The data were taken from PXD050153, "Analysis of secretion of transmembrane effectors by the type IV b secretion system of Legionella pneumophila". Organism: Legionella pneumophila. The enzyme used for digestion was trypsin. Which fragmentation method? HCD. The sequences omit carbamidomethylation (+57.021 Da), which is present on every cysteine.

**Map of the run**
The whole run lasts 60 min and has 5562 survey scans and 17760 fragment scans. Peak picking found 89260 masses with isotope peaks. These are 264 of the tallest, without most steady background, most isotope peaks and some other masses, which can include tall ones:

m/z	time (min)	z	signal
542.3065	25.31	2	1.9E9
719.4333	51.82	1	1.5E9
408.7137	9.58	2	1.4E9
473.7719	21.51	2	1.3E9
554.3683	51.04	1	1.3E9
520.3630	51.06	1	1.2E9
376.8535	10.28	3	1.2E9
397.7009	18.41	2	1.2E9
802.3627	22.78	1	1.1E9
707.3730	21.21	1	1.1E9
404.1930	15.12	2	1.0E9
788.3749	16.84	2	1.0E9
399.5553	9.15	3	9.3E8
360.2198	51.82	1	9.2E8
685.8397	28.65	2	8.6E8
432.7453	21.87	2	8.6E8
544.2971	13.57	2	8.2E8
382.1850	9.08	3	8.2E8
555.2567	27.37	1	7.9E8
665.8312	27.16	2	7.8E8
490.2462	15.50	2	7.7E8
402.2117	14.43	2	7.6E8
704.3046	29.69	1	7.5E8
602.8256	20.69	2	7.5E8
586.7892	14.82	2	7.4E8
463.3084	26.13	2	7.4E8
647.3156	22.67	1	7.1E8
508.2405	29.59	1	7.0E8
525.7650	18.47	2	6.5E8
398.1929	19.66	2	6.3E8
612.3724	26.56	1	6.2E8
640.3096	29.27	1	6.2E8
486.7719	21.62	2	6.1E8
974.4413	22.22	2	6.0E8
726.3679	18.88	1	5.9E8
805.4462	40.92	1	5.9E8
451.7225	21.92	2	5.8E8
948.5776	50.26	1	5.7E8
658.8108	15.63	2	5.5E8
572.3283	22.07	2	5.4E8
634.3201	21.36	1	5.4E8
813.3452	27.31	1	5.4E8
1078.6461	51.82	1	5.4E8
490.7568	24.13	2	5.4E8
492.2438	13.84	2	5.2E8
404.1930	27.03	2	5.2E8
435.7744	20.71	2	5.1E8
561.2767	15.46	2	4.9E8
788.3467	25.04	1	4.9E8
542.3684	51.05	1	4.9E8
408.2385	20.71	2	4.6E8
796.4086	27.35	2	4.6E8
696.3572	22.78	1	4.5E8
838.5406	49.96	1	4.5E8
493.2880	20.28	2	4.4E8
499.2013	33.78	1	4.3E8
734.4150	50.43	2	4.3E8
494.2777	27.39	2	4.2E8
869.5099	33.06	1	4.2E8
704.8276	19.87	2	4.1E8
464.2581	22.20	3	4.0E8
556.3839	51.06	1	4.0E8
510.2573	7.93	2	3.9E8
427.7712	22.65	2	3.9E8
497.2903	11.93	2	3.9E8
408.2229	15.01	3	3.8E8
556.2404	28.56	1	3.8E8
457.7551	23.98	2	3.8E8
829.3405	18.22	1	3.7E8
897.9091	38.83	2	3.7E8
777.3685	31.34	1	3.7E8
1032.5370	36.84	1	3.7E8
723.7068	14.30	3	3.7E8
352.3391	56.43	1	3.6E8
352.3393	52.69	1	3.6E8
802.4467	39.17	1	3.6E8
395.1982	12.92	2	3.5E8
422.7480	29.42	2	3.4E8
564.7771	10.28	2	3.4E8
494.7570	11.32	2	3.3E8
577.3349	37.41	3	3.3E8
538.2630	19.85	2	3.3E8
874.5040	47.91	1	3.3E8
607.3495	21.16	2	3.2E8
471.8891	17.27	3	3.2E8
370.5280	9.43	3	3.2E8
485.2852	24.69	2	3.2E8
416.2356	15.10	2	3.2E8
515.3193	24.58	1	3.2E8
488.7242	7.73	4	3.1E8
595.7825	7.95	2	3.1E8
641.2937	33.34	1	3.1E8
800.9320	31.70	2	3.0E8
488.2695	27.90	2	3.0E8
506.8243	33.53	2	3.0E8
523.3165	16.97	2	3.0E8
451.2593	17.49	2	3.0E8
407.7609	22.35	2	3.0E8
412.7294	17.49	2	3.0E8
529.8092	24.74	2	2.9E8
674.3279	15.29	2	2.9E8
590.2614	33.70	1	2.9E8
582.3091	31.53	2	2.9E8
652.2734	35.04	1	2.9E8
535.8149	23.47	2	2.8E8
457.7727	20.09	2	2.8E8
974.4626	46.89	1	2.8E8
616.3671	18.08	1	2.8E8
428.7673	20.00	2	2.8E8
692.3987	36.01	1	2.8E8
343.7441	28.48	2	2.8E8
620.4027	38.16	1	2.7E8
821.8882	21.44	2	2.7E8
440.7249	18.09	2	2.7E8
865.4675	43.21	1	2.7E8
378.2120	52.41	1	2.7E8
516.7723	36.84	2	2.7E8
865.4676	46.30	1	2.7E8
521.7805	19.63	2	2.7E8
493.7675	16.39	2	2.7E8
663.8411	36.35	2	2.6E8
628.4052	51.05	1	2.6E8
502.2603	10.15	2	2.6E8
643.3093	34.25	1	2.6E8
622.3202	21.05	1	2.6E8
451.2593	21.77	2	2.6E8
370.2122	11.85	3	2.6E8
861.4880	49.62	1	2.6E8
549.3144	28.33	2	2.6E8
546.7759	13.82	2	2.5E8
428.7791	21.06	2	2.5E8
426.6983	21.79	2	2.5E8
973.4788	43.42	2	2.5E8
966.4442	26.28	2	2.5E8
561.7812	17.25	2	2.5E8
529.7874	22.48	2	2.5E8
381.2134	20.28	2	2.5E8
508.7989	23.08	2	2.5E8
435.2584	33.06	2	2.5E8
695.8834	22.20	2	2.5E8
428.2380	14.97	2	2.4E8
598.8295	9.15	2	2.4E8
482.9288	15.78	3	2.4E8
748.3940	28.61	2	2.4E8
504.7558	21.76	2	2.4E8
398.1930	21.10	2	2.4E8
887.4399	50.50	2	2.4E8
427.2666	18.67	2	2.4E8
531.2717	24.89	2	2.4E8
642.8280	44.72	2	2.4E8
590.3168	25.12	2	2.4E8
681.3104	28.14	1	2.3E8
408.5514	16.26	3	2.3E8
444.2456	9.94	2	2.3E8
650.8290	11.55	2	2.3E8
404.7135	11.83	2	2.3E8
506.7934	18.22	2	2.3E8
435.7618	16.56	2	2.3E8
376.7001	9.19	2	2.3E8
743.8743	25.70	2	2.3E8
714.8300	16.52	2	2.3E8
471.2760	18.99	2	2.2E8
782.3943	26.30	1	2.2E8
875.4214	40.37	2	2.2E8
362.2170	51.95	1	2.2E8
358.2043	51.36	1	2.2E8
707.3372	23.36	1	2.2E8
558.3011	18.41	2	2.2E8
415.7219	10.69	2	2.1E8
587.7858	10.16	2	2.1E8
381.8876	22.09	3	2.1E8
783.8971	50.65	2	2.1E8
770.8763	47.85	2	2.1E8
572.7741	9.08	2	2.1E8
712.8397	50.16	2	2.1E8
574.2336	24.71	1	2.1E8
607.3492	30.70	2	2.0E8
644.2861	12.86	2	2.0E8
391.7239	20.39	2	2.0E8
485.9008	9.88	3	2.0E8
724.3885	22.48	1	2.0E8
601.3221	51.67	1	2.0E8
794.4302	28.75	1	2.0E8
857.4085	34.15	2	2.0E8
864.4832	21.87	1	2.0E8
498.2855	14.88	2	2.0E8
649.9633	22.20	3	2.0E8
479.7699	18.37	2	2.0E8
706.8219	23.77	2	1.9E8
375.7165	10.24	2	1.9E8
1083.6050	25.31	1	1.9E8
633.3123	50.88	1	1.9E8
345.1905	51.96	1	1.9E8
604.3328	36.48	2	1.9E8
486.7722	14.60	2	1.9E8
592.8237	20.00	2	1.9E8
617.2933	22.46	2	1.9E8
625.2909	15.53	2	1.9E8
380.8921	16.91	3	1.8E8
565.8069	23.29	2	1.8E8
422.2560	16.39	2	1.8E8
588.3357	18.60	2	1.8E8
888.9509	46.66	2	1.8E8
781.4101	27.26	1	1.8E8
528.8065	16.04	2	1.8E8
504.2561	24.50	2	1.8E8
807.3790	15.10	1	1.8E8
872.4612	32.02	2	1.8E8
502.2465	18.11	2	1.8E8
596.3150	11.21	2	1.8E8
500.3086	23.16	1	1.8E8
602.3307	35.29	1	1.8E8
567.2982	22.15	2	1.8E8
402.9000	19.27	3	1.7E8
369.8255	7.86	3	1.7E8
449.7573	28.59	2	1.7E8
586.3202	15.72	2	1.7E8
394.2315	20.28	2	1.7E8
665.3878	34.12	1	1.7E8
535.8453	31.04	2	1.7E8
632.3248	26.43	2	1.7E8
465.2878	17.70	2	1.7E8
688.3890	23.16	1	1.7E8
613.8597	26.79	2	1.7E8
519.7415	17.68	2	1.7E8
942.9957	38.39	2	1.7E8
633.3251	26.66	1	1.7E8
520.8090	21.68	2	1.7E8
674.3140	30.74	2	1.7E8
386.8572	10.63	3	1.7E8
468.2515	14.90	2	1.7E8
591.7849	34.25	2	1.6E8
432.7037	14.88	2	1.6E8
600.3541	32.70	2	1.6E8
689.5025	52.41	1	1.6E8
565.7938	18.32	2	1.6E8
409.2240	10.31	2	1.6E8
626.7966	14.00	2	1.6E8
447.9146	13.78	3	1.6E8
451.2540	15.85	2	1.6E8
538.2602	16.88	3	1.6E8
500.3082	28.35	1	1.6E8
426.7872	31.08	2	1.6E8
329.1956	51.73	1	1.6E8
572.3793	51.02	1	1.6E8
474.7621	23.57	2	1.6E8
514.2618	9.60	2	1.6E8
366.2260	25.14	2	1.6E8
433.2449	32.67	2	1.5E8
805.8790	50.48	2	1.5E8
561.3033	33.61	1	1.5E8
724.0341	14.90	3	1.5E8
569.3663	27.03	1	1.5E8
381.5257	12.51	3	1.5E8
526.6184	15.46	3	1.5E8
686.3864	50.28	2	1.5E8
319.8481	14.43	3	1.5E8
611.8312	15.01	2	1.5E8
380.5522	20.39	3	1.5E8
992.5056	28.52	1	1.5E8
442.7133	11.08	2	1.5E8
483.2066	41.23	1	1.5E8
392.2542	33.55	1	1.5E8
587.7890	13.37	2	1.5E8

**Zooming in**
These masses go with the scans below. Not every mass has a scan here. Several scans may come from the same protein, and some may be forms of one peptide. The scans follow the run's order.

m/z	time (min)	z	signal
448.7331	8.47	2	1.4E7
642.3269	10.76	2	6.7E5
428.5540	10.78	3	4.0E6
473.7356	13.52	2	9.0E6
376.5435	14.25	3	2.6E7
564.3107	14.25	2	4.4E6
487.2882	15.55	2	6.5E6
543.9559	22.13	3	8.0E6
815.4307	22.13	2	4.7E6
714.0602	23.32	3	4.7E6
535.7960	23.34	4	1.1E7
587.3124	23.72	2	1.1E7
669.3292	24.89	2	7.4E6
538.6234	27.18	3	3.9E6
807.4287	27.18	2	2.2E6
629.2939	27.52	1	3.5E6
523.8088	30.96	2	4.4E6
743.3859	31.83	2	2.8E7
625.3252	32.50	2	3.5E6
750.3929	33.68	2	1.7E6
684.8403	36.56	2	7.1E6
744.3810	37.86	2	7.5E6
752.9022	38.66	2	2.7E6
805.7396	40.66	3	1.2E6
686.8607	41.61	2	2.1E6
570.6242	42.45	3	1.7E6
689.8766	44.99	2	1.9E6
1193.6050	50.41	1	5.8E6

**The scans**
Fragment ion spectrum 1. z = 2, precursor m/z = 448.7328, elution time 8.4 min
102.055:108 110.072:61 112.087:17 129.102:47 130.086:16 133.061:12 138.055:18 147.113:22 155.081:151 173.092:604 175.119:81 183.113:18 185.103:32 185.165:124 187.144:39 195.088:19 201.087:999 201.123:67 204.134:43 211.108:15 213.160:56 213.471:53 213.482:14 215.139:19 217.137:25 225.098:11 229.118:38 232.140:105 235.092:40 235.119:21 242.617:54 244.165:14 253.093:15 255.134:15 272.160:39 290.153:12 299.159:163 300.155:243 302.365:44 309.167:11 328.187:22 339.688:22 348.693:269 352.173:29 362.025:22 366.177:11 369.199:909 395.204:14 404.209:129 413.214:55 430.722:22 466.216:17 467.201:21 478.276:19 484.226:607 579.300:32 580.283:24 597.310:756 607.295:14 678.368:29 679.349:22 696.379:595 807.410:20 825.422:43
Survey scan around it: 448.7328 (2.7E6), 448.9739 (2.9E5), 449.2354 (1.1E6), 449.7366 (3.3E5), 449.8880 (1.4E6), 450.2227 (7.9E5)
Rank 1: AEVLDHGR (very strong)
Source protein: Large ribosomal subunit protein bL21 (rplU, Q5ZS68)
Peak annotations:
m/z 201.087: b2
m/z 369.199: y3
m/z 597.310: y5
m/z 484.226: y4
m/z 173.092: a2
m/z 696.379: y6
m/z 348.693: y6²⁺
m/z 300.155: b3
m/z 299.159: y5²⁺
m/z 404.209: y7-H2O²⁺
m/z 185.165: internal VL-CO
m/z 102.055: Imm-E
m/z 232.140: y2
m/z 175.119: y1
m/z 201.123: internal EV-CO
m/z 110.072: Imm-H
m/z 213.160: internal VL
m/z 413.214: y7²⁺
m/z 242.617: y4²⁺
m/z 825.422: y7
m/z 272.160: a3
m/z 229.118: internal EV
m/z 579.300: y5-H2O
m/z 352.173: y3-NH3
m/z 678.368: y6-H2O
m/z 580.283: y5-NH3
m/z 328.187: internal VLD
m/z 339.688: y6-H2O²⁺
m/z 679.349: y6-NH3
m/z 467.201: y4-NH3
m/z 807.410: y7-H2O
m/z 195.088: internal HG
m/z 112.087: Imm-R-NH3
m/z 466.216: y4-H2O
m/z 253.093: internal DH
m/z 211.108: internal EV-H2O
m/z 290.153: y5-H2O²⁺
m/z 366.177: internal LDH
m/z 225.098: internal DH-CO

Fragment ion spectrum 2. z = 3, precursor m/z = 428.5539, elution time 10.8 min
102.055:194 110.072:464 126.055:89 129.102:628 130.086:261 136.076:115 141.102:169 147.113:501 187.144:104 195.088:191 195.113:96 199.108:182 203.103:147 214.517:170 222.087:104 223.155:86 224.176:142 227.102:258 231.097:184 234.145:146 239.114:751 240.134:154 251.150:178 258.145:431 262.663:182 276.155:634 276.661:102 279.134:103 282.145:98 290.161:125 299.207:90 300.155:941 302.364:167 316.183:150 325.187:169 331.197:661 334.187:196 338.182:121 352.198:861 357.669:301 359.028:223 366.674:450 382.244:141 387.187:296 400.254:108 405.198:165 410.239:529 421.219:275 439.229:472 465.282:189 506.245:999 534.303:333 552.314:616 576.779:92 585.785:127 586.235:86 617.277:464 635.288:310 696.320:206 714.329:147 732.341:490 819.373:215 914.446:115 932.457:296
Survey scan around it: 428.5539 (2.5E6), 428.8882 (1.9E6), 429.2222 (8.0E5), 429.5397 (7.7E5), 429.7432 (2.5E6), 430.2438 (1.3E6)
Rank 1: ITHLSPETEEK (very strong)
Source protein: TIGR02099 family protein (JBJ86_14820, A0AAP8XW49)
Peak annotations:
m/z 506.245: y4
m/z 352.198: b3
m/z 239.114: internal TH
m/z 276.155: y2
m/z 129.102: y1-H2O
m/z 552.314: b5
m/z 147.113: y1
m/z 732.341: y6
m/z 439.229: internal THLS
m/z 110.072: Imm-H
m/z 617.277: y5-H2O
m/z 366.674: y6²⁺
m/z 258.145: y2-H2O
m/z 534.303: b5-H2O
m/z 635.288: y5
m/z 357.669: y6-H2O²⁺
m/z 387.187: y3-H2O
m/z 932.457: y8
m/z 130.086: y1-NH3
m/z 227.102: internal PE
m/z 819.373: y7
m/z 334.187: b3-H2O
m/z 102.055: Imm-E
m/z 465.282: b4
m/z 231.097: internal ET
m/z 199.108: internal PE-CO
m/z 251.150: internal HL
m/z 325.187: b6²⁺
m/z 405.198: y3
m/z 316.183: b6-H2O²⁺
m/z 203.103: y3²⁺
m/z 714.329: y6-H2O
m/z 585.785: y10²⁺
m/z 338.182: internal HLS
m/z 914.446: y8-H2O
m/z 187.144: a2
m/z 276.661: b5²⁺
m/z 576.779: y10-H2O²⁺
m/z 586.235: internal PETEE
m/z 223.155: internal HL-CO

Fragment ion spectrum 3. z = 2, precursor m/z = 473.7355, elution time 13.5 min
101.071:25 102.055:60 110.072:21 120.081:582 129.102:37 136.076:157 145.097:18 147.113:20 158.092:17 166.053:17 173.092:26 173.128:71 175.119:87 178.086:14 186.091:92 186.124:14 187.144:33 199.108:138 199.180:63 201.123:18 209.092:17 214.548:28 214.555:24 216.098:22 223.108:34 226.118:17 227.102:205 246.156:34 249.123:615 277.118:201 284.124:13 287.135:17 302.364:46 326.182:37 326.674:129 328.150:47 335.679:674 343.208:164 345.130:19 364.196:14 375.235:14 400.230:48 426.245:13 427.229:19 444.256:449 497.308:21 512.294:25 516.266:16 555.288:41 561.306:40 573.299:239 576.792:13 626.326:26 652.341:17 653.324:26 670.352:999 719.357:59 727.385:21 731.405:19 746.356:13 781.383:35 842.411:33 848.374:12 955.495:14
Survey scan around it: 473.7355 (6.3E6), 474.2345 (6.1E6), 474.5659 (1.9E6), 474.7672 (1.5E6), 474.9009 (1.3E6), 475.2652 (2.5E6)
Rank 1: FEPETPAR (very strong)
Source protein: LysM peptidoglycan-binding domain-containing protein (O6C86_02240, A0AAP3MBD5)
Peak annotations:
m/z 670.352: y6
m/z 335.679: y6²⁺
m/z 249.123: a2
m/z 120.081: Imm-F
m/z 444.256: y4
m/z 573.299: y5
m/z 227.102: internal EP
m/z 277.118: b2
m/z 343.208: y3
m/z 199.108: internal TP
m/z 326.674: y6-H2O²⁺
m/z 175.119: y1
m/z 102.055: Imm-E
m/z 328.150: internal PET
m/z 555.288: y5-H2O
m/z 326.182: y3-NH3
m/z 781.383: y7-H2O
m/z 246.156: y2
m/z 653.324: y6-NH3
m/z 427.229: y4-NH3
m/z 652.341: y6-H2O
m/z 158.092: y1-NH3
m/z 209.092: internal EP-H2O
m/z 426.245: y4-H2O

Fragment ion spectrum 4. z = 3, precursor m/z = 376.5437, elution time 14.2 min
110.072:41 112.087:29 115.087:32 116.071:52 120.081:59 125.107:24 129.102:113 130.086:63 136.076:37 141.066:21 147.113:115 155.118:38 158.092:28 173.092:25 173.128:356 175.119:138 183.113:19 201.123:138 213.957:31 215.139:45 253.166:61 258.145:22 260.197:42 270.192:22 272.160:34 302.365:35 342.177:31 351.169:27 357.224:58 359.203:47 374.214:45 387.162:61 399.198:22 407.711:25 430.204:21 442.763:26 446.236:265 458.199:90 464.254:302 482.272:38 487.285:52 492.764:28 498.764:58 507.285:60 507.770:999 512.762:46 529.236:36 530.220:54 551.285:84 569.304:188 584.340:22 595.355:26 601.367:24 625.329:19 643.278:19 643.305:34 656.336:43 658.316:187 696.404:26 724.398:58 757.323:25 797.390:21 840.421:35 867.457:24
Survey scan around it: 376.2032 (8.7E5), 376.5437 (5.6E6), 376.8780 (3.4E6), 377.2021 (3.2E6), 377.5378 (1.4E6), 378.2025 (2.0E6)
Rank 1: LSLRPDSPSR (very strong)
Source protein: LysM peptidoglycan-binding domain-containing protein (O6C86_02240, A0AAP3MBD5)
Peak annotations:
m/z 507.770: y9²⁺
m/z 173.128: a2
m/z 464.254: y8²⁺
m/z 446.236: y4
m/z 658.316: y6
m/z 175.119: y1
m/z 201.123: b2
m/z 498.764: y9-H2O²⁺
m/z 357.224: internal SLR
m/z 359.203: y3
m/z 482.272: internal LRPD
m/z 342.177: y3-NH3
m/z 112.087: Imm-R-NH3
m/z 158.092: y1-NH3
m/z 407.711: y7²⁺
m/z 270.192: internal LR
m/z 399.198: y7-NH3²⁺
m/z 797.390: y7-NH3
m/z 183.113: b2-H2O

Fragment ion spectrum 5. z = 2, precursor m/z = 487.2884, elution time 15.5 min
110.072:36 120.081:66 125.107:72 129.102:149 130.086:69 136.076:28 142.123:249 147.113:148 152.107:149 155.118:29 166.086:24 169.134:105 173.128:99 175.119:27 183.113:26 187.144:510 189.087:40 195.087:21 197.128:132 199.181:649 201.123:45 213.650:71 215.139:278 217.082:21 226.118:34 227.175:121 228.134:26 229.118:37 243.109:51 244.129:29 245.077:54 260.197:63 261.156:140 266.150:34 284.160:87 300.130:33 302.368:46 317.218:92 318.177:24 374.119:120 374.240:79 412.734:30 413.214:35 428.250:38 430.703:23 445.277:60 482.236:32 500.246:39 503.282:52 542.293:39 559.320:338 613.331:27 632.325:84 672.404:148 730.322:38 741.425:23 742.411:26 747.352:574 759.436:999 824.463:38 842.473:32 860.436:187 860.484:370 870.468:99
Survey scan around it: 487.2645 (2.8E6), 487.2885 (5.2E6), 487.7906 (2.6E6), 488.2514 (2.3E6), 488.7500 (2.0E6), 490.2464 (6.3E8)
Rank 1: LTSINQGIK (very strong)
Source protein: LysM peptidoglycan-binding domain-containing protein (O6C86_02240, A0AAP3MBD5)
Peak annotations:
m/z 759.436: y7
m/z 187.144: a2
m/z 860.484: y8
m/z 559.320: y5
m/z 215.139: b2
m/z 129.102: y1-H2O
m/z 147.113: y1
m/z 672.404: y6
m/z 197.128: b2-H2O
m/z 173.128: internal SI-CO
m/z 317.218: y3
m/z 284.160: b3-H2O
m/z 130.086: y1-NH3
m/z 260.197: y2
m/z 445.277: y4
m/z 243.109: internal NQ
m/z 201.123: internal SI
m/z 189.087: internal TS
m/z 542.293: y5-NH3
m/z 428.250: y4-NH3
m/z 413.214: internal INQG
m/z 300.130: internal NQG
m/z 842.473: y8-H2O
m/z 183.113: internal SI-H2O
m/z 742.411: y7-NH3
m/z 228.134: internal IN
m/z 741.425: y7-H2O

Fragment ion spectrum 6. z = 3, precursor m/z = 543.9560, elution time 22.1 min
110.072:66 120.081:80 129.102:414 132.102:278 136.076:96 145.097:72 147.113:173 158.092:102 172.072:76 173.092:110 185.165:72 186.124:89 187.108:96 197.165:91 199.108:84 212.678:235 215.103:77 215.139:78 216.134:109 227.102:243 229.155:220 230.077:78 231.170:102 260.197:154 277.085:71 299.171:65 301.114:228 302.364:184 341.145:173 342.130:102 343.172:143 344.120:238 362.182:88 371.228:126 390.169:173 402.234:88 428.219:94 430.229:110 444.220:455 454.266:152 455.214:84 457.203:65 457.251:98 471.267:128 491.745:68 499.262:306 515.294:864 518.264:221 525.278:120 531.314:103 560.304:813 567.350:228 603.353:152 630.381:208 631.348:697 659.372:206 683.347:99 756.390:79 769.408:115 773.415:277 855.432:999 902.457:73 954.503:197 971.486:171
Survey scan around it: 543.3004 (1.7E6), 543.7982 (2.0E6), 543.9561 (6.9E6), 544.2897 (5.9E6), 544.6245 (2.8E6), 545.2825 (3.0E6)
Rank 1: KIEM[+15.9949]LPENVGNEIK (very strong)
Source protein: Large ribosomal subunit protein bL21 (rplU, Q5ZS68)
Peak annotations:
m/z 560.304: y5
m/z 631.348: b5
m/z 129.102: y1-H2O
m/z 773.415: y7
m/z 301.114: internal GNE
m/z 567.350: b5-CH4SO
m/z 518.264: b4
m/z 659.372: y6
m/z 390.169: internal IEM[+15.9949]
m/z 147.113: y1
m/z 341.145: internal PEN
m/z 971.486: b8
m/z 260.197: y2
m/z 454.266: b4-CH4SO
m/z 603.353: a5
m/z 371.228: b3
m/z 756.390: y7-NH3
m/z 902.457: y8
m/z 491.745: y9-NH3²⁺

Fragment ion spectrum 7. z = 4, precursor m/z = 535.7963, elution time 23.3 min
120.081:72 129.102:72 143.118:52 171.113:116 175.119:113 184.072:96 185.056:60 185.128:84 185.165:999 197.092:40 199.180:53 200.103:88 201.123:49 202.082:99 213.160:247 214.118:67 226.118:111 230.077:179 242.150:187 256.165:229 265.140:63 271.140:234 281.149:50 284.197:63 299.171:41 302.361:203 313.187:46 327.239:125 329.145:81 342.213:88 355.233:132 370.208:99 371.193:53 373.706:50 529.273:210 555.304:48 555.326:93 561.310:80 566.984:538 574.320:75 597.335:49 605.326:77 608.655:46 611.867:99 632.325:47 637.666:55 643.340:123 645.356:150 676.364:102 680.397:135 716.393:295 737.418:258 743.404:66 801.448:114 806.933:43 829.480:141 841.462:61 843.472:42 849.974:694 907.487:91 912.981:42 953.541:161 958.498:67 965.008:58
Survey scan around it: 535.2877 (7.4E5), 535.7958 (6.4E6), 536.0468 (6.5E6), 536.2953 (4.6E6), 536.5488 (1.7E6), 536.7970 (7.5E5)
Rank 1: IVNDPQNHLRPITLPQER (very strong)
Source protein: LysM peptidoglycan-binding domain-containing protein (O6C86_02240, A0AAP3MBD5)
Peak annotations:
m/z 185.165: a2
m/z 849.974: y14²⁺
m/z 566.984: y14³⁺
m/z 737.418: y12²⁺
m/z 213.160: b2
m/z 529.273: y4
m/z 230.077: internal ND
m/z 953.541: y8
m/z 680.397: y11²⁺
m/z 643.340: y16³⁺
m/z 801.448: y13²⁺
m/z 175.119: y1
m/z 226.118: internal PQ
m/z 676.364: y17³⁺
m/z 202.082: internal ND-CO
m/z 611.867: y10²⁺
m/z 555.326: y9²⁺
m/z 907.487: y15²⁺
m/z 329.145: internal VND
m/z 605.326: y15³⁺
m/z 214.118: internal VN
m/z 743.404: y6
m/z 265.140: y4²⁺
m/z 841.462: y14-NH3²⁺
Further peaks fit a co-eluting peptide: AGIIAAGVDGVK, 2+, precursor 535.82. Ions: b3 242.150, b4 355.233, y6 574.320, y7 645.356, y8 716.393, y9 829.480

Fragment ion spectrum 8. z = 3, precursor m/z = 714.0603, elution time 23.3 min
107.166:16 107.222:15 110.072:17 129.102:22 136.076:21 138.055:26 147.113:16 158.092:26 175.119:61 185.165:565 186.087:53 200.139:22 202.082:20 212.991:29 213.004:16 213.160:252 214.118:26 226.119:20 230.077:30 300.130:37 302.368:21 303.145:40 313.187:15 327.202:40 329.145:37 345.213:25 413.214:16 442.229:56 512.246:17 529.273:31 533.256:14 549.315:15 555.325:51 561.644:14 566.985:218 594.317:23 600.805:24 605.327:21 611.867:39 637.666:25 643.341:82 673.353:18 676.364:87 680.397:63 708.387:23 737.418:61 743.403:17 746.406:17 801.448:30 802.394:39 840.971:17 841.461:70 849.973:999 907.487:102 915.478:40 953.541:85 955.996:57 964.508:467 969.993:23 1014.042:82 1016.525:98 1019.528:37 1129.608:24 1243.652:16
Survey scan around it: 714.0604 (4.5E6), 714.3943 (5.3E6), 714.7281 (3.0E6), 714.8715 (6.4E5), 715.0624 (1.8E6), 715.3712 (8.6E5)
The same neutral mass as scan 7, at another charge and at about the same time. The peaks in common include scan 7's y11²⁺, y12²⁺, y13²⁺, y14²⁺, y15²⁺, y15³⁺, y16³⁺ and y17³⁺.
Rank 1: IVNDPQNHLRPITLPQER (very strong)
Source protein: LysM peptidoglycan-binding domain-containing protein (O6C86_02240, A0AAP3MBD5)
Peak annotations:
m/z 849.973: y14²⁺
m/z 185.165: a2
m/z 964.508: y16²⁺
m/z 213.160: b2
m/z 907.487: y15²⁺
m/z 676.364: y17³⁺
m/z 953.541: y8
m/z 1014.042: y17²⁺
m/z 643.341: y16³⁺
m/z 841.461: y14-NH3²⁺
m/z 680.397: y11²⁺
m/z 737.418: y12²⁺
m/z 175.119: y1
m/z 955.996: y16-NH3²⁺
m/z 442.229: b4
m/z 555.325: y9²⁺
m/z 327.202: b3
m/z 611.867: y10²⁺
m/z 329.145: internal VND
m/z 529.273: y4
m/z 230.077: internal ND
m/z 801.448: y13²⁺
m/z 214.118: internal VN
m/z 158.092: y1-NH3
m/z 594.317: b10²⁺
m/z 708.387: precursor-NH3³⁺
m/z 605.327: y15³⁺
m/z 226.119: internal PQ
m/z 202.082: internal ND-CO
m/z 512.246: y4-NH3
m/z 746.406: internal PQNHLR
m/z 110.072: Imm-H
m/z 743.403: y6
m/z 840.971: y14-H2O²⁺

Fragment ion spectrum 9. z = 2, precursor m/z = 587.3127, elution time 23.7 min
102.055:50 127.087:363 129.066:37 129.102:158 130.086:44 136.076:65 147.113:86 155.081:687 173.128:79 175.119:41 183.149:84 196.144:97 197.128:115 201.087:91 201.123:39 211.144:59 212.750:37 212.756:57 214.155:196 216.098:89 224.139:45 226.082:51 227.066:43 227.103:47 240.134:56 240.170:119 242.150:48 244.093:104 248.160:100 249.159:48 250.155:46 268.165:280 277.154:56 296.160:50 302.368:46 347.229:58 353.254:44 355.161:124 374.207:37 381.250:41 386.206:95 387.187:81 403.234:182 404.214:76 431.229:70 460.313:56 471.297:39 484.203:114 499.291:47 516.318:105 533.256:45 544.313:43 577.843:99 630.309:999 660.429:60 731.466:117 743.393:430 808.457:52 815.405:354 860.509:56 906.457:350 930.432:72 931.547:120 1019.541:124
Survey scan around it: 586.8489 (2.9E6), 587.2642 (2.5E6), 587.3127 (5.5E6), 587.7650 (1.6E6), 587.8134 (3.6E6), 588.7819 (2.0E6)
Rank 1: GPLYLPEQEK (very strong)
Source protein: Lipopeptide (C3928_02490, A0A2S6F5K6)
Peak annotations:
m/z 630.309: y5
m/z 155.081: b2
m/z 743.393: y6
m/z 127.087: a2
m/z 906.457: y7
m/z 268.165: b3
m/z 403.234: a4
m/z 129.102: y1-H2O
m/z 1019.541: y8
m/z 355.161: internal PEQ
m/z 240.170: a3
m/z 484.203: internal PEQE
m/z 516.318: a5
m/z 386.206: y3-H2O
m/z 147.113: y1
m/z 183.149: internal PL-CO
m/z 387.187: y3-NH3
m/z 404.214: y3
m/z 431.229: b4
m/z 136.076: Imm-Y
m/z 211.144: internal PL
m/z 277.154: internal LY
m/z 102.055: Imm-E
m/z 249.159: internal LY-CO
m/z 227.103: internal PE
m/z 250.155: b3-H2O
m/z 533.256: y4
m/z 130.086: y1-NH3
m/z 544.313: b5
m/z 374.207: internal PLY

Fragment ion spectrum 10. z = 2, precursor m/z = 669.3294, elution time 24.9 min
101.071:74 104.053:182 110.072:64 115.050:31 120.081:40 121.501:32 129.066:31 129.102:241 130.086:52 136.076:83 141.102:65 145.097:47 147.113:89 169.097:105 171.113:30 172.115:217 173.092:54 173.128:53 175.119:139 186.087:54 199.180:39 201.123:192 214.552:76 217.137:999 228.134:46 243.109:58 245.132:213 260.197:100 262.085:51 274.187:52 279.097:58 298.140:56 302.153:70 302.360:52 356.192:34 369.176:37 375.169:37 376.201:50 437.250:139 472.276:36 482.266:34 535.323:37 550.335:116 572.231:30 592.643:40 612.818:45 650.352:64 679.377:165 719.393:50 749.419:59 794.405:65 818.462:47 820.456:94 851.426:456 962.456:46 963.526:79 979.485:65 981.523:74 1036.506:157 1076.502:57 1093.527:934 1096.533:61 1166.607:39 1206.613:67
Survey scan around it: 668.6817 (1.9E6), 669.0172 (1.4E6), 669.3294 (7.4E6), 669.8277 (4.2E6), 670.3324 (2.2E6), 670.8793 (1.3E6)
Rank 1: MLGGQGDEIYVR (very strong)
Source protein: LysM peptidoglycan-binding domain-containing protein (O6C86_02240, A0AAP3MBD5)
Peak annotations:
m/z 217.137: a2
m/z 1093.527: y10
m/z 851.426: y7
m/z 245.132: b2
m/z 104.053: Imm-M
m/z 679.377: y5
m/z 1036.506: y9
m/z 437.250: y3
m/z 175.119: y1
m/z 550.335: y4
m/z 136.076: Imm-Y
m/z 101.071: Imm-Q
m/z 302.153: b3
m/z 1206.613: y11
m/z 979.485: y8
m/z 794.405: y6
m/z 243.109: internal GGQ
m/z 1076.502: y10-NH3
m/z 186.087: internal GQ
m/z 274.187: y2
m/z 228.134: internal LGG
m/z 962.456: y8-NH3
m/z 356.192: internal LGGQ
m/z 115.050: internal GG
m/z 171.113: internal LG

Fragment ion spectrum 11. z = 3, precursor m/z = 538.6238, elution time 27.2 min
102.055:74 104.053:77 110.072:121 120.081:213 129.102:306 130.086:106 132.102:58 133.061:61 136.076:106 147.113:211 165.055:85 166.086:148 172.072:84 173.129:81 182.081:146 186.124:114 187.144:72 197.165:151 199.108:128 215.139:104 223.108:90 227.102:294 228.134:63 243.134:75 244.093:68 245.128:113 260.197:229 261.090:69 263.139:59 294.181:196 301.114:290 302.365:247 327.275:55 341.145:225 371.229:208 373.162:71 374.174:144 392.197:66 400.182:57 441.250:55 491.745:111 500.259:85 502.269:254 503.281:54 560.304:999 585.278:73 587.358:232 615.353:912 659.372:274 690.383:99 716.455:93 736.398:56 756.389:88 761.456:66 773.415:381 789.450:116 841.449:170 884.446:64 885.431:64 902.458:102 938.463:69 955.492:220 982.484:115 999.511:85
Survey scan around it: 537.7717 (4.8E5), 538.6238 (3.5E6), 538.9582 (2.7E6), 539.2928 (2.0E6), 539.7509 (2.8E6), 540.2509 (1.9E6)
Compared with scan 6, this peptide measures about 16.00 Da lighter. Shared peaks include scan 6's b3, y1, y2, y5, y6, y7 and y8. Moved by the same mass: scan 6's b4 to 502.269, b5 to 615.353, b8 to 955.492.
Rank 1: KIEMLPENVGNEIK (very strong)
Source protein: Large ribosomal subunit protein bL21 (rplU, Q5ZS68)
Peak annotations:
m/z 560.304: y5
m/z 615.353: b5
m/z 773.415: y7
m/z 129.102: y1-H2O
m/z 227.102: internal PE
m/z 301.114: internal GNE
m/z 659.372: y6
m/z 502.269: b4
m/z 587.358: a5
m/z 260.197: y2
m/z 341.145: internal PEN
m/z 955.492: b8
m/z 147.113: y1
m/z 371.229: b3
m/z 841.449: b7
m/z 374.174: internal IEM
m/z 199.108: internal PE-CO
m/z 982.484: y9-NH3
m/z 491.745: y9-NH3²⁺
m/z 130.086: y1-NH3
m/z 215.139: internal IE-CO
m/z 902.458: y8
m/z 756.389: y7-NH3
m/z 500.259: y9²⁺
m/z 999.511: y9
m/z 172.072: internal GN
m/z 104.053: Imm-M
m/z 243.134: internal IE
m/z 102.055: Imm-E
m/z 938.463: b8-NH3
m/z 261.090: internal EM
m/z 244.093: internal EN
m/z 885.431: y8-NH3
m/z 884.446: y8-H2O
m/z 400.182: internal ENVG
m/z 503.281: y4

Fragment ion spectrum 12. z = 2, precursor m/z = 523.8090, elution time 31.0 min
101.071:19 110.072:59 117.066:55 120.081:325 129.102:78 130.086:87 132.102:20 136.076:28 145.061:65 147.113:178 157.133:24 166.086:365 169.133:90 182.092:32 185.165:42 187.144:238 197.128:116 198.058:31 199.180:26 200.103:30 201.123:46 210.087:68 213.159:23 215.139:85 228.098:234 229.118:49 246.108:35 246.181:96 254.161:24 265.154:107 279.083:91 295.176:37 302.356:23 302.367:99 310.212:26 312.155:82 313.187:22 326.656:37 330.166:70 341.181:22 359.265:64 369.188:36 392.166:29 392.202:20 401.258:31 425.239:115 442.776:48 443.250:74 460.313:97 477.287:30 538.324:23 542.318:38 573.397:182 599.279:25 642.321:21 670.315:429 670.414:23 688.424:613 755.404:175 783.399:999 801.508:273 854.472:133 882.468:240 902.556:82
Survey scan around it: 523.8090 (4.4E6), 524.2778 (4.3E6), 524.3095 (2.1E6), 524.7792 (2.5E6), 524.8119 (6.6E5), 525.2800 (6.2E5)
Rank 1: GSTLDLTLVK (very strong)
Source protein: D-alanyl-D-alanine dipeptidase (ddpX_2, A0A378KBA0)
Peak annotations:
m/z 688.424: y6
m/z 801.508: y7
m/z 228.098: b3-H2O
m/z 573.397: y5
m/z 147.113: y1
m/z 460.313: y4
m/z 246.181: y2
m/z 130.086: y1-NH3
m/z 312.155: internal TLD-H2O
m/z 902.556: y8
m/z 129.102: y1-H2O
m/z 443.250: internal TLDL
m/z 330.166: internal TLD
m/z 145.061: b2
m/z 359.265: y3
m/z 117.066: a2
m/z 442.776: y8-H2O²⁺
m/z 246.108: b3
m/z 401.258: y7²⁺
m/z 670.414: y6-H2O
m/z 341.181: b4-H2O

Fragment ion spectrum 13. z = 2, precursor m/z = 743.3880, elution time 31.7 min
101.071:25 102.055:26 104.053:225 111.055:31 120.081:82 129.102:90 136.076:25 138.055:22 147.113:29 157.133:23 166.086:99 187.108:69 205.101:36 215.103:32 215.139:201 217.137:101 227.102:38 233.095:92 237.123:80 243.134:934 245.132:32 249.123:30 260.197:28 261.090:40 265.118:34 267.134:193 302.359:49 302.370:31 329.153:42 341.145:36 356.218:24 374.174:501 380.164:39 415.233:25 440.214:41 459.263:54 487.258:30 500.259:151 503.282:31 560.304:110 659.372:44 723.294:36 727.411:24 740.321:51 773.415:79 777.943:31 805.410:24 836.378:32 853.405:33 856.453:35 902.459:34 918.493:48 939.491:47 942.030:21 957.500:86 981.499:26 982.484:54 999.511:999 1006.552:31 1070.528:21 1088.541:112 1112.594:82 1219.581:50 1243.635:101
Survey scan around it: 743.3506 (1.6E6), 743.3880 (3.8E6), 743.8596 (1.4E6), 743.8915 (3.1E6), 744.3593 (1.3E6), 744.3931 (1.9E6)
Relative to scan 11, this peptide measures about 128.09 Da lighter. Shared peaks include that scan's y2, y4, y5, y6, y7, y8, y9 and y9²⁺. Moved by the same mass: that scan's b3 to 243.134 (b2 here), b4 to 374.174 (b3 here), b5 to 487.258 (b4 here).
Rank 1: IEMLPENVGNEIK (very strong)
Source protein: Large ribosomal subunit protein bL21 (rplU, Q5ZS68)
Peak annotations:
m/z 999.511: y9
m/z 243.134: b2
m/z 374.174: b3
m/z 104.053: Imm-M
m/z 215.139: a2
m/z 500.259: y9²⁺
m/z 560.304: y5
m/z 217.137: internal ML-CO
m/z 1243.635: y11
m/z 233.095: internal EM-CO
m/z 129.102: y1-H2O
m/z 1112.594: y10
m/z 773.415: y7
m/z 459.263: a4
m/z 982.484: y9-NH3
m/z 659.372: y6
m/z 440.214: internal PENV
m/z 261.090: internal EM
m/z 227.102: internal PE
m/z 341.145: internal PEN
m/z 902.459: y8
m/z 245.132: internal ML
m/z 503.282: y4
m/z 487.258: b4
m/z 147.113: y1
m/z 260.197: y2
m/z 981.499: y9-H2O
m/z 102.055: Imm-E

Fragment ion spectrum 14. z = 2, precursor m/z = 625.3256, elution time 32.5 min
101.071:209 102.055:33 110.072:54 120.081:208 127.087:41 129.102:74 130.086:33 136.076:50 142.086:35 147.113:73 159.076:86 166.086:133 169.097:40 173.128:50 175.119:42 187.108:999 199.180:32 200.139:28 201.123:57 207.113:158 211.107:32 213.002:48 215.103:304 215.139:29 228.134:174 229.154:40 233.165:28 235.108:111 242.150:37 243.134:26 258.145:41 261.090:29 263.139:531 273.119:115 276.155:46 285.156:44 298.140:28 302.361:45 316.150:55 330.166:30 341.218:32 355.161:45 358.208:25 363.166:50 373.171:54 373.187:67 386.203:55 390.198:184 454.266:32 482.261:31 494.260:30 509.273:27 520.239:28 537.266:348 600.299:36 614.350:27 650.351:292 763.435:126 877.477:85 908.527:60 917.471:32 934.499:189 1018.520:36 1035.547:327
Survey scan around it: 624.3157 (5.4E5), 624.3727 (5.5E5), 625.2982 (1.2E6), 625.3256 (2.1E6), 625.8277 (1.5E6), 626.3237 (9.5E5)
Rank 1: DVTGNLLFNEK (very strong)
Source protein: TIGR02099 family protein (JBJ86_14820, A0AAP8XW49)
Peak annotations:
m/z 187.108: a2
m/z 537.266: y4
m/z 1035.547: y9
m/z 215.103: b2
m/z 650.351: y5
m/z 120.081: Imm-F
m/z 934.499: y8
m/z 390.198: y3
m/z 228.134: internal NL
m/z 763.435: y6
m/z 273.119: internal TGN
m/z 159.076: internal TG
m/z 877.477: y7
m/z 129.102: y1-H2O
m/z 147.113: y1
m/z 201.123: internal VT
m/z 316.150: b3
m/z 386.203: internal TGNL
m/z 373.171: b4
m/z 173.128: internal VT-CO
m/z 276.155: y2
m/z 355.161: b4-H2O
m/z 285.156: internal GNL
m/z 258.145: y2-H2O
m/z 1018.520: y9-NH3
m/z 600.299: b6
m/z 102.055: Imm-E
m/z 130.086: y1-NH3
m/z 917.471: y8-NH3
m/z 341.218: internal NLL
m/z 298.140: b3-H2O
m/z 200.139: internal NL-CO
m/z 520.239: y4-NH3
m/z 509.273: y9-H2O²⁺

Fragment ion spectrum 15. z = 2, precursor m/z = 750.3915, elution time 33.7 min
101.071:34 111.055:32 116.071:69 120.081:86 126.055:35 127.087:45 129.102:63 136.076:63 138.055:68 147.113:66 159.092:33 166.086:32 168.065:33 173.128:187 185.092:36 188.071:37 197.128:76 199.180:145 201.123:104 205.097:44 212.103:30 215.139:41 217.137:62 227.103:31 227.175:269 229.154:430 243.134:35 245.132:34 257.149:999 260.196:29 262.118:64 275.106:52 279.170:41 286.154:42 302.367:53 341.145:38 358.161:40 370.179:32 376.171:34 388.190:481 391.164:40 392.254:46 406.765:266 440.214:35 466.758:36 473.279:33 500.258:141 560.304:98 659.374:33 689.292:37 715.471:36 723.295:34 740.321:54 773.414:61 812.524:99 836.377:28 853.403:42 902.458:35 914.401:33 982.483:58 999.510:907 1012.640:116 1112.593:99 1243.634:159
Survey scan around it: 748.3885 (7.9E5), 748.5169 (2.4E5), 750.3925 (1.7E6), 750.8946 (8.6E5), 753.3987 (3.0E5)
Relative to scan 13, the neutral mass is about 14.01 Da heavier. The peaks in common include scan 13's y5, y6, y7, y8, y9, y9²⁺, y10 and y11. Moved by the same mass: that scan's b3 to 388.190.
Rank 1: IE[+14.0157]MLPENVGNEIK (strong)
Source protein: Large ribosomal subunit protein bL21 (rplU, Q5ZS68)
Peak annotations:
m/z 257.149: b2
m/z 999.510: y9
m/z 388.190: b3
m/z 229.154: a2
m/z 1243.634: y11
m/z 500.258: y9²⁺
m/z 1112.593: y10
m/z 560.304: y5
m/z 147.113: y1
m/z 129.102: y1-H2O
m/z 217.137: internal ML-CO
m/z 773.414: y7
m/z 982.483: y9-NH3
m/z 275.106: internal E[+14.0157]M
m/z 215.139: internal EI-CO
m/z 341.145: internal PEN
m/z 243.134: internal EI
m/z 902.458: y8
m/z 440.214: internal PENV
m/z 245.132: internal ML
m/z 659.374: y6
m/z 370.179: b3-H2O
m/z 227.103: internal PE
m/z 260.196: y2

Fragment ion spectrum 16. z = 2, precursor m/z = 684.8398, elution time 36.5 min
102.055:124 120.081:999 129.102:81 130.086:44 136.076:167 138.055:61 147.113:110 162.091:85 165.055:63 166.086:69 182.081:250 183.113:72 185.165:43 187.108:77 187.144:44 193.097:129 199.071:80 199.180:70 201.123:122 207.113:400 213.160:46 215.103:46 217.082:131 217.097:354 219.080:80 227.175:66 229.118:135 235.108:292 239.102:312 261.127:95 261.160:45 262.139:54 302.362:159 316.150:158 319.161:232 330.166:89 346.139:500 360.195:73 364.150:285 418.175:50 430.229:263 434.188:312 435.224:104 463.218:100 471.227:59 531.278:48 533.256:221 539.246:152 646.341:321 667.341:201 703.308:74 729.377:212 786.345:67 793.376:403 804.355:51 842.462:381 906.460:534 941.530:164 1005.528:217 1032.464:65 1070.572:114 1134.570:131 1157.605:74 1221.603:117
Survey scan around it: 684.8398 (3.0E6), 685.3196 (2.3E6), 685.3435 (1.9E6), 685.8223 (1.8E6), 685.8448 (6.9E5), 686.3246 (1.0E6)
Rank 1: FSEVLM[+15.9949]LVDGDK (very strong)
Source protein: Large ribosomal subunit protein bL21 (rplU, Q5ZS68)
Peak annotations:
m/z 120.081: Imm-F
m/z 906.460: y8
m/z 346.139: b3-H2O
m/z 793.376: y7
m/z 207.113: a2
m/z 842.462: y8-CH4SO
m/z 217.097: b2-H2O
m/z 646.341: y6
m/z 434.188: y4
m/z 235.108: b2
m/z 364.150: b3
m/z 319.161: y3
m/z 533.256: y5
m/z 1005.528: y9
m/z 729.377: y7-CH4SO
m/z 941.530: y9-CH4SO
m/z 316.150: internal SEV
m/z 229.118: internal EV
m/z 217.082: internal SE
m/z 1134.570: y10
m/z 102.055: Imm-E
m/z 201.123: internal EV-CO
m/z 1221.603: y11
m/z 1070.572: y10-CH4SO
m/z 147.113: y1
m/z 435.224: a4
m/z 463.218: b4
m/z 261.127: internal LM[+15.9949]
m/z 129.102: y1-H2O
m/z 199.071: internal SE-H2O
m/z 187.108: internal VD-CO
m/z 1157.605: y11-CH4SO
m/z 360.195: internal VLM[+15.9949]
m/z 262.139: y2
m/z 213.160: internal VL
m/z 215.103: internal VD
m/z 130.086: y1-NH3
m/z 185.165: internal VL-CO

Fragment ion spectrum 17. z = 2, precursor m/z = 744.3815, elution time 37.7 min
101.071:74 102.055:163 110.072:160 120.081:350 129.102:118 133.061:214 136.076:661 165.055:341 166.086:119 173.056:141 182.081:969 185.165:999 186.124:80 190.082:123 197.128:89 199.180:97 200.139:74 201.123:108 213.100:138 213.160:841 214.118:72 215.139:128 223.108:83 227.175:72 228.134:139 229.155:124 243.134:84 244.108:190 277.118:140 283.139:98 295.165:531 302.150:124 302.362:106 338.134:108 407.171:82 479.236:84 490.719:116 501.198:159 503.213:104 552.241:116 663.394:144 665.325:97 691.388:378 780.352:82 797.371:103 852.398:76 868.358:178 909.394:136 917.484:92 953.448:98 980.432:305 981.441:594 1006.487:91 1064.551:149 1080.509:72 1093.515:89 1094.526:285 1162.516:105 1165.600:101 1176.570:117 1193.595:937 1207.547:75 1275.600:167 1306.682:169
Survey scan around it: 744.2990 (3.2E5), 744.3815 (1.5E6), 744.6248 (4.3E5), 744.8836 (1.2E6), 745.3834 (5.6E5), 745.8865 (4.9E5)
Rank 1: VLINNHPEFELY (very strong)
Source protein: LysM peptidoglycan-binding domain-containing protein (O6C86_02240, A0AAP3MBD5)
Peak annotations:
m/z 185.165: a2
m/z 182.081: y1
m/z 1193.595: b10
m/z 213.160: b2
m/z 136.076: Imm-Y
m/z 295.165: y2
m/z 691.388: b6
m/z 120.081: Imm-F
m/z 1306.682: b11
m/z 1275.600: y10
m/z 102.055: Imm-E
m/z 110.072: Imm-H
m/z 1064.551: b9
m/z 663.394: a6
m/z 277.118: internal EF
m/z 228.134: internal IN
m/z 215.139: internal EL-CO
m/z 1176.570: b10-NH3
m/z 1162.516: y9
m/z 503.213: internal PEFE
m/z 797.371: y6
m/z 1165.600: a10
m/z 199.180: internal LI-CO
m/z 917.484: b8
m/z 243.134: internal EL
m/z 479.236: internal INNH
m/z 200.139: internal IN-CO
m/z 227.175: internal LI

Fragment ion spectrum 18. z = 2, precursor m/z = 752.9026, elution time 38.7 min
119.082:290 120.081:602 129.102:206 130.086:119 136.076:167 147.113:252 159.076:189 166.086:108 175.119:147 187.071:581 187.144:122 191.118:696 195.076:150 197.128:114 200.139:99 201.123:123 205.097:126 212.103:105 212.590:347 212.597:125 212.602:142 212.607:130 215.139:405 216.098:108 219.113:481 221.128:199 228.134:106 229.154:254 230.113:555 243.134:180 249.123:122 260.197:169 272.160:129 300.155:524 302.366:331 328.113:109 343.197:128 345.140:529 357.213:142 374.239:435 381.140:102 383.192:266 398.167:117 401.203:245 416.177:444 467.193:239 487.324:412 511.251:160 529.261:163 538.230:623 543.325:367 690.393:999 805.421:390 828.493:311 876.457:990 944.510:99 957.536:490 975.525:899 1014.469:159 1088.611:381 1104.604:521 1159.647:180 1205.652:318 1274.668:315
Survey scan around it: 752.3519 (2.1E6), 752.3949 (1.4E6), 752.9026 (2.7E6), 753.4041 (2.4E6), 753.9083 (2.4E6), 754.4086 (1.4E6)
Rank 1: GELTFENNIINIK (very strong)
Source protein: TIGR02099 family protein (JBJ86_14820, A0AAP8XW49)
Peak annotations:
m/z 120.081: Imm-F
m/z 187.071: b2
m/z 300.155: b3
m/z 1104.604: y9
m/z 957.536: y8
m/z 374.239: y3
m/z 487.324: y4
m/z 1205.652: y10
m/z 828.493: y7
m/z 383.192: b4-H2O
m/z 147.113: y1
m/z 401.203: b4
m/z 129.102: y1-H2O
m/z 159.076: a2
m/z 260.197: y2
m/z 357.213: y3-NH3
m/z 272.160: a3
m/z 130.086: y1-NH3

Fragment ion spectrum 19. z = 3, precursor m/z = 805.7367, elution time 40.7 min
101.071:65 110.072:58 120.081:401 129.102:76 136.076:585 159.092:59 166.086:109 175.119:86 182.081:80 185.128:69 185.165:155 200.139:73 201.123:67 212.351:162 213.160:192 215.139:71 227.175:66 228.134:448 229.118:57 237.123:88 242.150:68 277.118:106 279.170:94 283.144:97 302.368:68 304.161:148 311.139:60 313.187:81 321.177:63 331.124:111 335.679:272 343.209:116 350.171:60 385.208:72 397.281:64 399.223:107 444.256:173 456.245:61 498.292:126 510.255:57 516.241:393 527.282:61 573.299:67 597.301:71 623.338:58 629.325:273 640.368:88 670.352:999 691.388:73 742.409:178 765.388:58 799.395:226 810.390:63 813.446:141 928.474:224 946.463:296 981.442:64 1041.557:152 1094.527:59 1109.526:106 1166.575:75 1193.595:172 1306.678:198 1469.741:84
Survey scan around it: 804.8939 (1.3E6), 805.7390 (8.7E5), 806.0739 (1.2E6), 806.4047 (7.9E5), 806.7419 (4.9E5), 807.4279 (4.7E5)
Compared with scan 17, this peptide measures about 927.44 Da heavier. The peaks in common include that scan's b2, b6, b10 and b11. Moved by the same mass: that scan's y1 to 1109.526 (y9 here).
Rank 1: VLINNHPEFELYFEPETPAR (very strong)
Source protein: LysM peptidoglycan-binding domain-containing protein (O6C86_02240, A0AAP3MBD5)
Peak annotations:
m/z 670.352: y6
m/z 136.076: Imm-Y
m/z 228.134: internal IN
m/z 120.081: Imm-F
m/z 946.463: y8
m/z 335.679: y6²⁺
m/z 799.395: y7
m/z 1306.678: b11
m/z 213.160: b2
m/z 444.256: y4
m/z 1193.595: b10
m/z 185.165: a2
m/z 343.209: y3
m/z 277.118: internal EF
m/z 1109.526: y9
m/z 283.144: internal YF-CO
m/z 175.119: y1
m/z 1469.741: b12
m/z 200.139: internal IN-CO
m/z 691.388: b6
m/z 597.301: b10²⁺
m/z 573.299: y5
m/z 227.175: internal LI
m/z 311.139: internal YF
m/z 110.072: Imm-H

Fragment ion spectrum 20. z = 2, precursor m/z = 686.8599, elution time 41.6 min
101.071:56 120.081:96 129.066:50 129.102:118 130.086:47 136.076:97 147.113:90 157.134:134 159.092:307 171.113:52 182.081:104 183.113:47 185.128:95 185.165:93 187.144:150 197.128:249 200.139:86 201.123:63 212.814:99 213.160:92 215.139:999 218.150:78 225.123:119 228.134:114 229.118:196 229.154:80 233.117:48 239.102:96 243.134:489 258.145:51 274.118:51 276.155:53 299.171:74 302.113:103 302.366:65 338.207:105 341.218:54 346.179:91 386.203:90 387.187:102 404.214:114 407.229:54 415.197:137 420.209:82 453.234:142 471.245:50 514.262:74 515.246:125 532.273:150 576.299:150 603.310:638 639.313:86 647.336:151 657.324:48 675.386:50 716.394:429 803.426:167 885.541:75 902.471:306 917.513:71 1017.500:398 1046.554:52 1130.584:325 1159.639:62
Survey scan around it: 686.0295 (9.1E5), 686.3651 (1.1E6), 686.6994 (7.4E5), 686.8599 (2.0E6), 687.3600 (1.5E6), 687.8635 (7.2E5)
Rank 1: EILDWLAQQEK (very strong)
Source protein: TIGR02099 family protein (JBJ86_14820, A0AAP8XW49)
Peak annotations:
m/z 215.139: a2
m/z 603.310: y5
m/z 243.134: b2
m/z 716.394: y6
m/z 1017.500: y8
m/z 1130.584: y9
m/z 159.092: Imm-W
m/z 902.471: y7
m/z 229.118: internal LD
m/z 532.273: y4
m/z 453.234: b4-H2O
m/z 415.197: internal LDW
m/z 157.134: internal LA-CO
m/z 515.246: y4-NH3
m/z 225.123: b2-H2O
m/z 129.102: y1-H2O
m/z 404.214: y3
m/z 338.207: b3-H2O
m/z 302.113: internal DW
m/z 387.187: y3-NH3
m/z 185.128: internal LA
m/z 147.113: y1
m/z 386.203: y3-H2O
m/z 639.313: b5-H2O
m/z 514.262: y4-H2O
m/z 201.123: internal LD-CO
m/z 101.071: Imm-Q
m/z 276.155: y2
m/z 258.145: y2-H2O
m/z 274.118: internal DW-CO
m/z 471.245: b4
m/z 657.324: b5
m/z 130.086: y1-NH3

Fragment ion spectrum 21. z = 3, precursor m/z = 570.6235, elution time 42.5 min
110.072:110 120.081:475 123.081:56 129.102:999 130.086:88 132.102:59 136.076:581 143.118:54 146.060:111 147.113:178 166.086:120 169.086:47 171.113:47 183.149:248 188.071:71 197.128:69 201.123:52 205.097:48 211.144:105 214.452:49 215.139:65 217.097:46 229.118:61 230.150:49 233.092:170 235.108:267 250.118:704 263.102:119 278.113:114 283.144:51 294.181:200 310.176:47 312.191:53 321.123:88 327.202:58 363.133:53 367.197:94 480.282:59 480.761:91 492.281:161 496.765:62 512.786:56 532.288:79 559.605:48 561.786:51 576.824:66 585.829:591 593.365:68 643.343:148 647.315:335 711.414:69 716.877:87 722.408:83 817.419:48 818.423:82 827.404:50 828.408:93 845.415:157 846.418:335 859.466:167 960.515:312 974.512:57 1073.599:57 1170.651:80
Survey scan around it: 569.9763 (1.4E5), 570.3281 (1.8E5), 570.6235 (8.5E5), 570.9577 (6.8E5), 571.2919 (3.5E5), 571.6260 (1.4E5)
Rank 1: NYFDPITHELLGYK (very strong)
Source protein: LysM peptidoglycan-binding domain-containing protein (O6C86_02240, A0AAP3MBD5)
Peak annotations:
m/z 129.102: y1-H2O
m/z 250.118: a2
m/z 585.829: y10²⁺
m/z 136.076: Imm-Y
m/z 120.081: Imm-F
m/z 960.515: y8
m/z 235.108: internal FD-CO
m/z 183.149: internal PI-CO
m/z 294.181: internal PIT-H2O
m/z 147.113: y1
m/z 859.466: y7
m/z 643.343: y11²⁺
m/z 263.102: internal FD
m/z 278.113: b2
m/z 110.072: Imm-H
m/z 211.144: internal PI
m/z 367.197: y3
m/z 480.761: y8²⁺
m/z 130.086: y1-NH3
m/z 716.877: y12²⁺
m/z 722.408: y6
m/z 1170.651: y10
m/z 197.128: internal IT-H2O
m/z 593.365: y5
m/z 576.824: y10-H2O²⁺
m/z 215.139: internal IT
m/z 480.282: y4
m/z 1073.599: y9
m/z 143.118: internal LG-CO
m/z 312.191: internal PIT
m/z 171.113: internal LG
m/z 310.176: y2

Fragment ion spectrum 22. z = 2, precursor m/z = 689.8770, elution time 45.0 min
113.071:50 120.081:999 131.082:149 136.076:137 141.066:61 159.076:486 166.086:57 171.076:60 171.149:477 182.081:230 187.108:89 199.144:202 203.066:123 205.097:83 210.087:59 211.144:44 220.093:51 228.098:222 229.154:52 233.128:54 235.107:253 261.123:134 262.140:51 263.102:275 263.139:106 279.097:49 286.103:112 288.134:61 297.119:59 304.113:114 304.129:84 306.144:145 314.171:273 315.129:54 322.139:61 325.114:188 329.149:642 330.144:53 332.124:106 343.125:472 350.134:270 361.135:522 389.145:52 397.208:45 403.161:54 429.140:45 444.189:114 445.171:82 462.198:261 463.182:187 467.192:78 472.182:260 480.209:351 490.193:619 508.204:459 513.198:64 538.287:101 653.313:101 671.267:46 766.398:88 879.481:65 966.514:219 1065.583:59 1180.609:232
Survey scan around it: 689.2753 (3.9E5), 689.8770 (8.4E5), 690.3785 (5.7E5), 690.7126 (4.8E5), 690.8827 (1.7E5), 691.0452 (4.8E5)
Rank 1: VVDVSLIDYLDK (very strong)
Source protein: DUF1460 domain-containing protein (O6C86_14400, A0AAP3HFY9)
Peak annotations:
m/z 171.149: a2
m/z 314.171: b3
m/z 1180.609: y10
m/z 966.514: y8
m/z 199.144: b2
m/z 136.076: Imm-Y
m/z 653.313: y5
m/z 538.287: y4
m/z 766.398: y6
m/z 879.481: y7
m/z 1065.583: y9
m/z 262.140: y2

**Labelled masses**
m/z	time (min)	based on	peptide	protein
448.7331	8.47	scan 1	AEVLDHGR	rplU
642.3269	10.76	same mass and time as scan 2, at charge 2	ITHLSPETEEK	TIGR02099 family protein (A0AAP8XW49)
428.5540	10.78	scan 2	ITHLSPETEEK	TIGR02099 family protein (A0AAP8XW49)
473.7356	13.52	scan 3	FEPETPAR	LysM peptidoglycan-binding domain-containing protein (A0AAP3MBD5)
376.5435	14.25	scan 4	LSLRPDSPSR	LysM peptidoglycan-binding domain-containing protein (A0AAP3MBD5)
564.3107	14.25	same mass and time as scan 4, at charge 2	LSLRPDSPSR	LysM peptidoglycan-binding domain-containing protein (A0AAP3MBD5)
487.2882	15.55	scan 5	LTSINQGIK	LysM peptidoglycan-binding domain-containing protein (A0AAP3MBD5)
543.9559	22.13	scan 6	KIEM[+15.9949]LPENVGNEIK	rplU
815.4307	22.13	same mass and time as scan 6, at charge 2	KIEM[+15.9949]LPENVGNEIK	rplU
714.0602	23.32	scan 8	IVNDPQNHLRPITLPQER	LysM peptidoglycan-binding domain-containing protein (A0AAP3MBD5)
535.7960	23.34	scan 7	IVNDPQNHLRPITLPQER	LysM peptidoglycan-binding domain-containing protein (A0AAP3MBD5)
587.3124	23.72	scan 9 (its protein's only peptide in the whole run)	GPLYLPEQEK	Lipopeptide (A0A2S6F5K6) (rests on one peptide)
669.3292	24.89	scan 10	MLGGQGDEIYVR	LysM peptidoglycan-binding domain-containing protein (A0AAP3MBD5)
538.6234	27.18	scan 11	KIEMLPENVGNEIK	rplU
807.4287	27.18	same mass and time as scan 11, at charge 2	KIEMLPENVGNEIK	rplU
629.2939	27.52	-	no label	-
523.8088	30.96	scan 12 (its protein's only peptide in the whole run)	GSTLDLTLVK	D-alanyl-D-alanine dipeptidase (A0A378KBA0) (rests on one peptide)
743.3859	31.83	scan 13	IEMLPENVGNEIK	rplU
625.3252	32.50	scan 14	DVTGNLLFNEK	TIGR02099 family protein (A0AAP8XW49)
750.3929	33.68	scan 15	IE[+14.0157]MLPENVGNEIK	rplU
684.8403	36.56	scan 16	FSEVLM[+15.9949]LVDGDK	rplU
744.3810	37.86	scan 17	VLINNHPEFELY	LysM peptidoglycan-binding domain-containing protein (A0AAP3MBD5)
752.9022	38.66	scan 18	GELTFENNIINIK	TIGR02099 family protein (A0AAP8XW49)
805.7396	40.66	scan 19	VLINNHPEFELYFEPETPAR	LysM peptidoglycan-binding domain-containing protein (A0AAP3MBD5)
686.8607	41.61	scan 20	EILDWLAQQEK	TIGR02099 family protein (A0AAP8XW49)
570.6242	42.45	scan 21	NYFDPITHELLGYK	LysM peptidoglycan-binding domain-containing protein (A0AAP3MBD5)
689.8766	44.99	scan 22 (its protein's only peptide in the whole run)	VVDVSLIDYLDK	DUF1460 domain-containing protein (A0AAP3HFY9) (rests on one peptide)
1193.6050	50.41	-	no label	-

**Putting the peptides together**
- Scans 1, 6, 11, 13, 15 and 16: 4 peptides of Large ribosomal subunit protein bL21 (rplU, Q5ZS68). These scans cover residues 21-46 and 61-68 of its 103 residues.
- Scans 2, 14, 18 and 20: 4 peptides of TIGR02099 family protein (JBJ86_14820, A0AAP8XW49). These scans cover residues 153-163, 686-698, 708-718 and 1119-1129 of its 1273 residues.
- Scans 3, 4, 5, 7, 8, 10, 17, 19 and 21: 8 peptides of LysM peptidoglycan-binding domain-containing protein (O6C86_02240, A0AAP3MBD5). These scans cover residues 19-28, 144-155, 179-192, 212-220, 225-244 and 294-311 of its 345 residues.